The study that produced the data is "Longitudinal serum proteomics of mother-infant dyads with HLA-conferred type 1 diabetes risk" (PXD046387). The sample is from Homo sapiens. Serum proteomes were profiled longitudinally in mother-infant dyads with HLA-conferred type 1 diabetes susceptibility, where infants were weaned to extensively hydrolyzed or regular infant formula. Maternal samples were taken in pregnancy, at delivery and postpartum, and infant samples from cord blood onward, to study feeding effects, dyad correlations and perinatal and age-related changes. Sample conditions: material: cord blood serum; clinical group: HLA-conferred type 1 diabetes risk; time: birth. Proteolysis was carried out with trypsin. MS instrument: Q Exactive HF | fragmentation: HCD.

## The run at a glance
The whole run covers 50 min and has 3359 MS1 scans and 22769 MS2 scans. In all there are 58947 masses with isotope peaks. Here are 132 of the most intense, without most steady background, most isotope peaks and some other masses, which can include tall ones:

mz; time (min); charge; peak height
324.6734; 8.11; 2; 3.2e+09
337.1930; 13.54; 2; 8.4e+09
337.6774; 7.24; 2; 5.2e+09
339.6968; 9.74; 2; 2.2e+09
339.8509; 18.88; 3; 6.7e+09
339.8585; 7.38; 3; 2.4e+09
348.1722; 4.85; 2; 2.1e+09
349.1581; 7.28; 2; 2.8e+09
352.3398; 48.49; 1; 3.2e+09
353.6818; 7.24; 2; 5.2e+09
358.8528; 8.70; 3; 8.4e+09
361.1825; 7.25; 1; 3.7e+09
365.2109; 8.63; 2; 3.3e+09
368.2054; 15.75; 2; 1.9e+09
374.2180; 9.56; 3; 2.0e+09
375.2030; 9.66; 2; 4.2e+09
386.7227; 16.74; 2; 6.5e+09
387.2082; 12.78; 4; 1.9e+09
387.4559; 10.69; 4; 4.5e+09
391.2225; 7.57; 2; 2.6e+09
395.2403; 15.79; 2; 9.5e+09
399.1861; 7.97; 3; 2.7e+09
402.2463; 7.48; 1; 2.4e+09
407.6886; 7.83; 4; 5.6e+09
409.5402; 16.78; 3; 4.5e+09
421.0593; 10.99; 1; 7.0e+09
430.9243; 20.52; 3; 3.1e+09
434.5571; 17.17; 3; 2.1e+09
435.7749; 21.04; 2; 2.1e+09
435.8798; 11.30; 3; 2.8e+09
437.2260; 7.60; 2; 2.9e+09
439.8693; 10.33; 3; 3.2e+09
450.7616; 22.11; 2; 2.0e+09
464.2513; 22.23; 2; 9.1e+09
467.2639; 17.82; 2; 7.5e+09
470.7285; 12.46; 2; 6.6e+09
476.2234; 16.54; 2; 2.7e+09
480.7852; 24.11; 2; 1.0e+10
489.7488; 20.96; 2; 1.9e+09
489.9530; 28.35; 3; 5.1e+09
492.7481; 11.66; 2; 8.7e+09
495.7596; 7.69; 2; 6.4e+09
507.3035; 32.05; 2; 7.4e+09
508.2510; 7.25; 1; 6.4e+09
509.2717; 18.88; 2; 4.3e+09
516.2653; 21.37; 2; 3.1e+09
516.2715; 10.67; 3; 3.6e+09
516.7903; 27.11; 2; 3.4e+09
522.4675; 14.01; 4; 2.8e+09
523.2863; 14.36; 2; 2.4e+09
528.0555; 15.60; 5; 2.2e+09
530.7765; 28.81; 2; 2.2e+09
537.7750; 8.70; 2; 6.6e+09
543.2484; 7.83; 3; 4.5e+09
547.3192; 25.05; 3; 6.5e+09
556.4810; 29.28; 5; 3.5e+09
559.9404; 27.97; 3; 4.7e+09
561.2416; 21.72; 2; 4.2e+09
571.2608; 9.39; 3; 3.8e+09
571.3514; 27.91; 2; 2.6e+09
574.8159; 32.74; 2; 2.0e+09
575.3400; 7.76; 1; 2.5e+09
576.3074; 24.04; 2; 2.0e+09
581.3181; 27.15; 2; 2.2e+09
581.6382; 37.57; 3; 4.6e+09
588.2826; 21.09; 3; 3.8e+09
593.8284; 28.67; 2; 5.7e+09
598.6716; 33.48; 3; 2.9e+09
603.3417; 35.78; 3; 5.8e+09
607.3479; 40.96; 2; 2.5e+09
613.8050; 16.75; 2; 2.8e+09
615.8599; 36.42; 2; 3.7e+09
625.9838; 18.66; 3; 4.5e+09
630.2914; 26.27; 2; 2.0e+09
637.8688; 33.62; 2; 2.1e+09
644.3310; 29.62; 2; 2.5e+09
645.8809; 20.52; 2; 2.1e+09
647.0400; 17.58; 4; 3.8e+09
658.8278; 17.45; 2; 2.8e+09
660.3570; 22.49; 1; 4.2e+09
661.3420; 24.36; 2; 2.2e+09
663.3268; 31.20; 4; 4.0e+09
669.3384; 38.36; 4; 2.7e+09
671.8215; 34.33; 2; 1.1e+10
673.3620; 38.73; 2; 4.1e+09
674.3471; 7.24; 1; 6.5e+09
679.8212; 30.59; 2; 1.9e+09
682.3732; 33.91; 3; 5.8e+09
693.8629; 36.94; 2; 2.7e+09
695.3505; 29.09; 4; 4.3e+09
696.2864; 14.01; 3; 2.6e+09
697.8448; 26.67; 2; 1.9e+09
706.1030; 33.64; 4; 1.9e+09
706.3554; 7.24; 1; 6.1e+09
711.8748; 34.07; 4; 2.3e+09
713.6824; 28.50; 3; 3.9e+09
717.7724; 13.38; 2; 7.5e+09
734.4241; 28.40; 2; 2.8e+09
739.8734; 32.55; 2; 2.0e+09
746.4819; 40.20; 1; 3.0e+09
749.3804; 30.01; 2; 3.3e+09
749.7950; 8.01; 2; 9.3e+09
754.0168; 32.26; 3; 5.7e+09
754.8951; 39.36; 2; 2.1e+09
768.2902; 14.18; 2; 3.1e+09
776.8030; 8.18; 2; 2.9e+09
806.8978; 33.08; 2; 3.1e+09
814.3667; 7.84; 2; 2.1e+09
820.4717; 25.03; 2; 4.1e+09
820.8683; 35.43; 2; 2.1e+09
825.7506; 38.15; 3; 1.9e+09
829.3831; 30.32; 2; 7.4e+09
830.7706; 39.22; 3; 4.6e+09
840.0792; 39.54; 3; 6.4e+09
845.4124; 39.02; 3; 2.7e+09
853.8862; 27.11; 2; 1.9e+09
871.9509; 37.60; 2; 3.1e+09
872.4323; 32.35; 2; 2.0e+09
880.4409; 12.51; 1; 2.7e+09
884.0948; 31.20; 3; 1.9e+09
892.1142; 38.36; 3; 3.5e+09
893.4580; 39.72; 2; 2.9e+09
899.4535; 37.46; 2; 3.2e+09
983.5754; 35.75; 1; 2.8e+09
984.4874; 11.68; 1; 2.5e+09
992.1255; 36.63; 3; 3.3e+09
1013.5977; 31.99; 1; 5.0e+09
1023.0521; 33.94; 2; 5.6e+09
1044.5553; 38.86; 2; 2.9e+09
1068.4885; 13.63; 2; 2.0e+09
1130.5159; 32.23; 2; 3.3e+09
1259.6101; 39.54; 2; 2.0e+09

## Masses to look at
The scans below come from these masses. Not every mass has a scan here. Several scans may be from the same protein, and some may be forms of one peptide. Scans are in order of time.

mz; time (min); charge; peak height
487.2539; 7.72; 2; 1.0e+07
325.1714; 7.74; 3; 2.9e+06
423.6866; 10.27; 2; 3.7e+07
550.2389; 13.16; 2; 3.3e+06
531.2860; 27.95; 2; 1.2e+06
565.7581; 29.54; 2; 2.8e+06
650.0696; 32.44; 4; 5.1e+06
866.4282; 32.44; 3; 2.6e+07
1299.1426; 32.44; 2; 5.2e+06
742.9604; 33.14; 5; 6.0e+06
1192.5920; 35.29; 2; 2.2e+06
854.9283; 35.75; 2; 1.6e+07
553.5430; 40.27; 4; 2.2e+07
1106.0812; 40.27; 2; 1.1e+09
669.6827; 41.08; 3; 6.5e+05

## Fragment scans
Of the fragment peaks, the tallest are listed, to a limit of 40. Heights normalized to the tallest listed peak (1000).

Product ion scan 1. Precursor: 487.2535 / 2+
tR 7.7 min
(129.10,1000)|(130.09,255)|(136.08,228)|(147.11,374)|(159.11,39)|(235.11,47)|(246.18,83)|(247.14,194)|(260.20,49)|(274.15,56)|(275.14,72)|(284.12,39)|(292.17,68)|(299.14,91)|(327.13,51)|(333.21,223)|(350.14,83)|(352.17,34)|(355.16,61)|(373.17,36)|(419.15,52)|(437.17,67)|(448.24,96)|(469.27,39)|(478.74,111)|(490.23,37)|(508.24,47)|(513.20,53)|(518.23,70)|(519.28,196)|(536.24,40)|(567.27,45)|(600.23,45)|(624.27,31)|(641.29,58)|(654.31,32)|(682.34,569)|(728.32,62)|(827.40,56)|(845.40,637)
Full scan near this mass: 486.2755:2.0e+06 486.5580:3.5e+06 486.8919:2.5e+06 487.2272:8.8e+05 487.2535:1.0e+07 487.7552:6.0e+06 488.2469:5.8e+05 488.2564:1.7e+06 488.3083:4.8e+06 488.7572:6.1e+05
Rank 1: KYYADSVK - near certain
Protein: Immunoglobulin heavy variable 3-33 (IGHV3-33, P01772) (or a close relative)
Assigned peaks: 129.10: y1-H2O; 130.09: y1-NH3; 136.08: immonium Y; 147.11: y1; 235.11: internal YA; 246.18: y2; 274.15: b2-H2O; 275.14: b2-NH3; 292.17: b2; 299.14: internal YY-CO; 327.13: internal YY; 333.21: y3; 350.14: internal YAD; 373.17: internal ADSV; 437.17: internal YADS; 448.24: y4; 478.74: p-NH3 2+; 513.20: internal YYAD; 519.28: y5; 624.27: b5-NH3; 641.29: b5; 682.34: y6; 728.32: b6; 827.40: b7; 845.40: y7

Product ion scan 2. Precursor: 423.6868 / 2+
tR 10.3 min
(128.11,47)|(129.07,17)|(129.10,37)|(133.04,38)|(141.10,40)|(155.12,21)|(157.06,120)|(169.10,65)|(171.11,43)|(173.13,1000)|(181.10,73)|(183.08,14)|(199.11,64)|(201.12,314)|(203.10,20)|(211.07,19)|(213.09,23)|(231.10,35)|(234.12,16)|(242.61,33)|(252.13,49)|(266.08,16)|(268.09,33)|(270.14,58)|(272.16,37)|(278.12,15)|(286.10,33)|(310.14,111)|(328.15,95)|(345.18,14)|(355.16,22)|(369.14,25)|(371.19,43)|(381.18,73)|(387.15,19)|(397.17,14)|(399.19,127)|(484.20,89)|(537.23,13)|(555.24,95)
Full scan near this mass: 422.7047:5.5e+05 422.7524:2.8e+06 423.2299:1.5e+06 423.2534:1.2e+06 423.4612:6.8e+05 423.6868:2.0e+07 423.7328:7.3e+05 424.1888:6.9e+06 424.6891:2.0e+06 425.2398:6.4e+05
Rank 1: unassigned

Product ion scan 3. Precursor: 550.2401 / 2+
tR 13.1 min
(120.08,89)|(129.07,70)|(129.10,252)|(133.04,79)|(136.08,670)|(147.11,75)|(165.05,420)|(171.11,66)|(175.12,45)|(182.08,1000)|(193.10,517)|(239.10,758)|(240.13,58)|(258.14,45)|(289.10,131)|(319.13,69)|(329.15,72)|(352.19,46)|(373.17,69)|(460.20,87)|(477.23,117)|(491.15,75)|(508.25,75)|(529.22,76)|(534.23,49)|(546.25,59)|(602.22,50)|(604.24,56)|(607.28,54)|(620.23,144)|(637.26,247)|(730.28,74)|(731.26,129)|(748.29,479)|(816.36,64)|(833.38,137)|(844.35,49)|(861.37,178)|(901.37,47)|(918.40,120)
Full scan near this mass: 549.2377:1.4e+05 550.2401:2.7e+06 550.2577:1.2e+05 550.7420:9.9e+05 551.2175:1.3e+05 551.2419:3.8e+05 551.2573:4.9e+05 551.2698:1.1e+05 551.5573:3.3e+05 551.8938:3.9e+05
Rank 1: KEDSC[Carbamidomethyl]QLGY - near certain
Protein: Protein AMBP (AMBP, P02760)
Assigned peaks: 133.04: immonium C(cam); 136.08: immonium Y; 171.11: internal LG; 182.08: y1; 239.10: y2; 240.13: b2-H2O; 258.14: b2; 289.10: internal C[Carbamidomethyl]Q; 352.19: y3; 373.17: b3; 460.20: b4; 491.15: internal DSC[Carbamidomethyl]Q; 602.22: b5-H2O; 620.23: b5; 730.28: b6-H2O; 731.26: b6-NH3; 748.29: b6; 833.38: a7; 844.35: b7-NH3; 861.37: b7; 901.37: b8-NH3; 918.40: b8

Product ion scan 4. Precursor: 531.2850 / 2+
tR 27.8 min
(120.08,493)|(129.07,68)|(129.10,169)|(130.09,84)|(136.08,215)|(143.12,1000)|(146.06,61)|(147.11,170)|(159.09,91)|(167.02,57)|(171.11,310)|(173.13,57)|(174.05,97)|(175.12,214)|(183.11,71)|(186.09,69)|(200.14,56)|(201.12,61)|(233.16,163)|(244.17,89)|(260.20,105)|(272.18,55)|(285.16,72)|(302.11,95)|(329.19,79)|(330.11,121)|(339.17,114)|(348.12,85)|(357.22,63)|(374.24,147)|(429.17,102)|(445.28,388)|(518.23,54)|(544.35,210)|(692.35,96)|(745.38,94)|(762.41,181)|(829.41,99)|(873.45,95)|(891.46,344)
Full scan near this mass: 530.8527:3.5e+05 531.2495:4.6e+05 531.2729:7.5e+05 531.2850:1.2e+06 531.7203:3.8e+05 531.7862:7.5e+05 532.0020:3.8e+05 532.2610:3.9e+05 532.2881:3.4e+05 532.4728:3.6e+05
Rank 1: GLEW[Dioxidation]VANIK - very likely
Protein: Immunoglobulin heavy variable 3-7 (IGHV3-7, P01780)
Assigned peaks: 129.10: y1-H2O; 130.09: y1-NH3; 143.12: a2; 147.11: y1; 159.09: immonium W; 171.11: b2; 186.09: internal AN; 260.20: y2; 285.16: internal VAN; 330.11: internal EW[Dioxidation]-H2O; 348.12: internal EW[Dioxidation]; 357.22: y3-NH3; 374.24: y3; 445.28: y4; 518.23: b4; 544.35: y5; 745.38: y6-NH3; 762.41: y6; 873.45: y7-H2O; 891.46: y7

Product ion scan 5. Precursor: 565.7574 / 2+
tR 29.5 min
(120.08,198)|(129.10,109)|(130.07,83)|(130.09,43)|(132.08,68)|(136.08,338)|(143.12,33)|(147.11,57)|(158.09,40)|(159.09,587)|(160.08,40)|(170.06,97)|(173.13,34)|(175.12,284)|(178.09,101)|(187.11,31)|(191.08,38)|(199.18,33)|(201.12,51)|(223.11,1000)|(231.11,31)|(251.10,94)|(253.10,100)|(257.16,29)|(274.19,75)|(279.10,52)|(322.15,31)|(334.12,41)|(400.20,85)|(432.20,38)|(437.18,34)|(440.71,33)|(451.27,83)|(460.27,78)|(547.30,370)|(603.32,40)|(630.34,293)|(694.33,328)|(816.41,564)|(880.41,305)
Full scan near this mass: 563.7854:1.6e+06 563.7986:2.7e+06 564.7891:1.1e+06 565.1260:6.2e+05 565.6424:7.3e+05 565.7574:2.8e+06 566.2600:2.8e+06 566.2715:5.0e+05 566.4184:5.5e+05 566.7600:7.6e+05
Rank 1: SYWM[Oxidation]SWVR - near certain
Protein: Immunoglobulin heavy variable 3-7 (IGHV3-7, P01780)
Assigned peaks: 136.08: immonium Y; 158.09: y1-NH3; 159.09: immonium W; 175.12: y1; 223.11: a2; 251.10: b2; 257.16: y2-NH3; 274.19: y2; 334.12: internal WM[Oxidation]; 432.20: y6-NH3 2+; 437.18: b3; 440.71: y6 2+; 460.27: y3; 547.30: y4; 630.34: y5-CH4SO; 694.33: y5; 816.41: y6-CH4SO; 880.41: y6

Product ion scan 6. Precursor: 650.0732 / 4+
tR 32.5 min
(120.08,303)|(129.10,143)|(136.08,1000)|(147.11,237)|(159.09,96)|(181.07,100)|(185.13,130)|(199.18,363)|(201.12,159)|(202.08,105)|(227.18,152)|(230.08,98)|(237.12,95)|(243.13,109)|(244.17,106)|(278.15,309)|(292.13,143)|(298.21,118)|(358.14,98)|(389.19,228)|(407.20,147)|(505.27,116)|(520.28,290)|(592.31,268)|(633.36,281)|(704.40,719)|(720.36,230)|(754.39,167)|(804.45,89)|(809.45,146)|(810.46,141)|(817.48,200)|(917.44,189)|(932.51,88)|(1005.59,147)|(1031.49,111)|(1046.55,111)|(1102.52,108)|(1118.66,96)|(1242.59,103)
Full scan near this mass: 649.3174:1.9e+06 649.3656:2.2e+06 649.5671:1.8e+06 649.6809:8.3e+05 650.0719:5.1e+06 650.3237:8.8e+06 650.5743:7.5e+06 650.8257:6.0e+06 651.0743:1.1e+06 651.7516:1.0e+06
Rank 1: IIFHENYNAGTYQNDIALIEMK - near certain
Protein: Complement factor I (CFI, P05156)
Assigned peaks: 120.08: immonium F; 129.10: y1-H2O; 136.08: immonium Y; 147.11: y1; 185.13: internal IA; 199.18: a2; 202.08: internal ND-CO; 227.18: b2; 230.08: internal ND; 243.13: internal IE; 278.15: y2; 292.13: internal YQ; 298.21: internal IAL; 358.14: internal QND; 389.19: y3-H2O; 407.20: y3; 520.28: y4; 633.36: y5; 704.40: y6; 754.39: b6; 817.48: y7; 932.51: y8; 1031.49: b8; 1046.55: y9; 1242.59: y21 2+

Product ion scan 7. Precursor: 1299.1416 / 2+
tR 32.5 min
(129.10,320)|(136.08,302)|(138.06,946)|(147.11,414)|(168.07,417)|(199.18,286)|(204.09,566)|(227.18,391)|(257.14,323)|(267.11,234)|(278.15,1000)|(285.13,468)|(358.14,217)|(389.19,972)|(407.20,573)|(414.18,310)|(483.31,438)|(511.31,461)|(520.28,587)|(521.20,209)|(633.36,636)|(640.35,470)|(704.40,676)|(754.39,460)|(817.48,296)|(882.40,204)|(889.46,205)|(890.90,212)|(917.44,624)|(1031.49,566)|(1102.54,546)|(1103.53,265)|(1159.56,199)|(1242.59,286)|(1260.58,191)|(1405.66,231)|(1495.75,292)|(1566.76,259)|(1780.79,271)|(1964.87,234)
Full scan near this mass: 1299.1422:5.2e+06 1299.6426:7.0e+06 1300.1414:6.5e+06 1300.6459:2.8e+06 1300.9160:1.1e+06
Same neutral mass as scan 6, at another charge and at about the same time. Recurring here: scan 6's y1, y2, y3, y4, y5, y6, y7 and y21 2+.
Rank 1: IIFHENYNAGTYQNDIALIEMK - near certain
Protein: Complement factor I (CFI, P05156)
Assigned peaks: 129.10: y1-H2O; 136.08: immonium Y; 147.11: y1; 199.18: a2; 227.18: b2; 257.14: internal FH-CO; 267.11: internal HE; 278.15: y2; 285.13: internal FH; 358.14: internal QND; 389.19: y3-H2O; 407.20: y3; 483.31: a4; 511.31: b4; 520.28: y4; 521.20: internal ENYN; 633.36: y5; 640.35: b5; 704.40: y6; 754.39: b6; 817.48: y7; 882.40: b15-NH3 2+; 889.46: a7; 890.90: b15 2+; 917.44: b7; 1031.49: b8; 1102.54: b9; 1103.53: y19-H2O 2+; 1159.56: b10; 1242.59: y21 2+; 1260.58: b11; 1405.66: b12-H2O; 1495.75: y13; 1566.76: y14; 1780.79: b15

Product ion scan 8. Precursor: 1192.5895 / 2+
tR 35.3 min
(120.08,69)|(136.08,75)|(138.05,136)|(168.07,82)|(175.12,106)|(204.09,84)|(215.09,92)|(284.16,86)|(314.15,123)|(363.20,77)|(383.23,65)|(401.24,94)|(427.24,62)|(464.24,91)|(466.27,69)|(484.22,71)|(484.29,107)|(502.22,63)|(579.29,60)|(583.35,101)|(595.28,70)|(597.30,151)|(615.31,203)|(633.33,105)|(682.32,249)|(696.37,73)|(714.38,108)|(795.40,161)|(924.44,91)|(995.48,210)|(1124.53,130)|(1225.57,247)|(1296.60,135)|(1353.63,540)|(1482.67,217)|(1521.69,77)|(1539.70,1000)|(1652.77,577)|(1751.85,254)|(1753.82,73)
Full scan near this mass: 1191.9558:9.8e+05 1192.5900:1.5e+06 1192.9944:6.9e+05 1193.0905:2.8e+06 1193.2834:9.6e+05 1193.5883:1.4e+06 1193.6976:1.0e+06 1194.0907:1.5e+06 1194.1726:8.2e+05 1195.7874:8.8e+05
Rank 1: MTVSTLVLGEGATEAEISMTSTR - near certain
Protein: Protein AMBP (AMBP, P02760)
Assigned peaks: 175.12: y1; 215.09: b2-H2O; 314.15: b3-H2O; 363.20: y3; 401.24: internal VSTL; 464.24: y4; 595.28: y5; 615.31: b6-H2O; 633.33: b6; 682.32: y6; 714.38: b7-H2O; 795.40: y7; 924.44: y8; 995.48: y9; 1124.53: y10; 1225.57: y11; 1296.60: y12; 1353.63: y13; 1482.67: y14; 1521.69: y15-H2O; 1539.70: y15; 1652.77: y16; 1751.85: y17

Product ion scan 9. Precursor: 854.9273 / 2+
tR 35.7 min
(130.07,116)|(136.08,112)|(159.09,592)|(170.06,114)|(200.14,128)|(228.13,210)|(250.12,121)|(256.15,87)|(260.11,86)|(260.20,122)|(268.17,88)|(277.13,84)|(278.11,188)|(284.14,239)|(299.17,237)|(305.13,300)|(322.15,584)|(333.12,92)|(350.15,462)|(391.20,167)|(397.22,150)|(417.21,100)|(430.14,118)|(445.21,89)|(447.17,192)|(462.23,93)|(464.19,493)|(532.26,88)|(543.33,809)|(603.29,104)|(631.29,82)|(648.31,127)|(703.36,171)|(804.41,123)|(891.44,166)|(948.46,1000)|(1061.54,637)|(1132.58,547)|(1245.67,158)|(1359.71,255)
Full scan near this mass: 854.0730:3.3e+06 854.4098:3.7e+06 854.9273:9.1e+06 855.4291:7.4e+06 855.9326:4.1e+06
Rank 1: WYNLAIGSTC[Carbamidomethyl]PWLK - near certain
Protein: Protein AMBP (AMBP, P02760)
Assigned peaks: 136.08: immonium Y; 159.09: immonium W; 200.14: internal NL-CO; 228.13: internal NL; 256.15: internal PW-CO; 260.20: y2; 278.11: internal YN; 284.14: internal PW; 299.17: internal NLA; 322.15: a2; 350.15: b2; 391.20: internal YNL; 397.22: internal PWL; 447.17: b3-NH3; 462.23: internal YNLA; 464.19: b3; 543.33: y4; 631.29: b5-NH3; 648.31: b5; 703.36: y5; 804.41: y6; 891.44: y7; 948.46: y8; 1061.54: y9; 1132.58: y10; 1245.67: y11; 1359.71: y12

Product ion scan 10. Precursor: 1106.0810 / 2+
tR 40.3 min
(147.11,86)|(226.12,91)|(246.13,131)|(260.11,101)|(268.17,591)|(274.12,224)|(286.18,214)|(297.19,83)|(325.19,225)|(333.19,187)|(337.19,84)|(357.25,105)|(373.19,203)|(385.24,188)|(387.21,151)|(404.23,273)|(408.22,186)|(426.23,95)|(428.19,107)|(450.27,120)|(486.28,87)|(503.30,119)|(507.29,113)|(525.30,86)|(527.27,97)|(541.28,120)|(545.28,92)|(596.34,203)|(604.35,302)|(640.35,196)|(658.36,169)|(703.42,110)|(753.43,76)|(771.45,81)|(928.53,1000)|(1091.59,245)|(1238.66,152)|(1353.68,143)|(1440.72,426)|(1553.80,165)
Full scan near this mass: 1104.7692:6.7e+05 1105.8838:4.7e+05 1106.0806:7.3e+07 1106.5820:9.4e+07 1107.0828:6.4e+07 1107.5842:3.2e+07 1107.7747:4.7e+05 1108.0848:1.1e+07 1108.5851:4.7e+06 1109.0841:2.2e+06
Rank 1: ATLVC[Carbamidomethyl]LISDFYPGAVTVAWK - near certain
Protein: Immunoglobulin lambda constant 2 (IGLC2, P0DOY2) (or a close relative)
Assigned peaks: 147.11: y1; 226.12: internal PGA; 246.13: internal C[Carbamidomethyl]L-CO; 260.11: internal VC[Carbamidomethyl]; 268.17: b3-H2O; 274.12: internal C[Carbamidomethyl]L; 286.18: b3; 325.19: internal PGAV; 333.19: y2; 357.25: a4; 373.19: internal LVC[Carbamidomethyl]; 385.24: b4; 387.21: y3-NH3; 404.23: y3; 426.23: internal PGAVT; 486.28: y4-NH3; 503.30: y4; 525.30: internal PGAVTV; 527.27: b5-H2O; 545.28: b5; 604.35: y5; 640.35: b6-H2O; 658.36: b6; 703.42: y6; 753.43: b7-H2O; 771.45: b7; 928.53: y9; 1091.59: y10; 1238.66: y11; 1353.68: y12; 1440.72: y13; 1553.80: y14

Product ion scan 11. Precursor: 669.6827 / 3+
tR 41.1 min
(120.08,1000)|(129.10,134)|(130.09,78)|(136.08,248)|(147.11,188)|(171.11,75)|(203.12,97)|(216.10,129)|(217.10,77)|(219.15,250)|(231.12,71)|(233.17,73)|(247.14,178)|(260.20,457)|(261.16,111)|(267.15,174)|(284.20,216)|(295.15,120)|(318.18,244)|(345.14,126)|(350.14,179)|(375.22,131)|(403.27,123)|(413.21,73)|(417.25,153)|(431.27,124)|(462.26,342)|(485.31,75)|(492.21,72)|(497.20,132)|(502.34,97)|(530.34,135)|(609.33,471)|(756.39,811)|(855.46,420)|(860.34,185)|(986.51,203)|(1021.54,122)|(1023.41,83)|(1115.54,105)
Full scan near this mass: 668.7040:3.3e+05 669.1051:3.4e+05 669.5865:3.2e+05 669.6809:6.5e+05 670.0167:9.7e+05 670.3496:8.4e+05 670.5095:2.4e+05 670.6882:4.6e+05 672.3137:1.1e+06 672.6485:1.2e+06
Rank 1: LGLFVFSQEMVFFSDLK - near certain
Protein: Thrombospondin-1 (THBS1, P07996)
Assigned peaks: 120.08: immonium F; 129.10: y1-H2O; 130.09: y1-NH3; 147.11: y1; 171.11: b2; 203.12: internal MV-CO; 216.10: internal SQ; 219.15: internal FV-CO; 231.12: internal MV; 233.17: internal LF-CO; 247.14: internal FV; 260.20: y2; 261.16: internal LF; 267.15: internal FF-CO; 284.20: b3; 295.15: internal FF; 318.18: internal GLF; 345.14: internal SQE; 350.14: internal FSD; 375.22: y3; 403.27: a4; 417.25: internal GLFV; 431.27: b4; 462.26: y4; 492.21: internal FSQE; 497.20: internal FFSD; 502.34: a5; 530.34: b5; 609.33: y5; 756.39: y6; 855.46: y7; 986.51: y8; 1021.54: b9; 1115.54: y9

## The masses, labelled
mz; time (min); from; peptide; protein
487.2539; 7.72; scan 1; KYYADSVK; IGHV3-33 (or a close relative)
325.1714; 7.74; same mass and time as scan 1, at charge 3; KYYADSVK; IGHV3-33 (or a close relative)
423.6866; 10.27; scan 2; unassigned; -
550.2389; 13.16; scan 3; KEDSC[Carbamidomethyl]QLGY; AMBP
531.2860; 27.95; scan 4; GLEW[Dioxidation]VANIK; IGHV3-7
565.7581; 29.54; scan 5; SYWM[Oxidation]SWVR; IGHV3-7
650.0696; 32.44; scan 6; IIFHENYNAGTYQNDIALIEMK; CFI
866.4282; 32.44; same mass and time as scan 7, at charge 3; IIFHENYNAGTYQNDIALIEMK; CFI
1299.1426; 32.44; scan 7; IIFHENYNAGTYQNDIALIEMK; CFI
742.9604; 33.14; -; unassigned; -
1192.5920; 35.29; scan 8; MTVSTLVLGEGATEAEISMTSTR; AMBP
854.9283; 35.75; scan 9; WYNLAIGSTC[Carbamidomethyl]PWLK; AMBP
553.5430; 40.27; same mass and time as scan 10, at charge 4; ATLVC[Carbamidomethyl]LISDFYPGAVTVAWK; IGLC2 (or a close relative)
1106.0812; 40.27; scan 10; ATLVC[Carbamidomethyl]LISDFYPGAVTVAWK; IGLC2 (or a close relative)
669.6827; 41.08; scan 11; LGLFVFSQEMVFFSDLK; THBS1

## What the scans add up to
- Scans 3, 8 and 9: 3 peptides of Protein AMBP (AMBP, P02760). These scans cover residues 44-57, 63-85 and 227-235 of its 352 residues.
- Scans 4 and 5: 2 peptides of Immunoglobulin heavy variable 3-7 (IGHV3-7, P01780). These scans cover residues 50-57 and 63-71 of its 117 residues.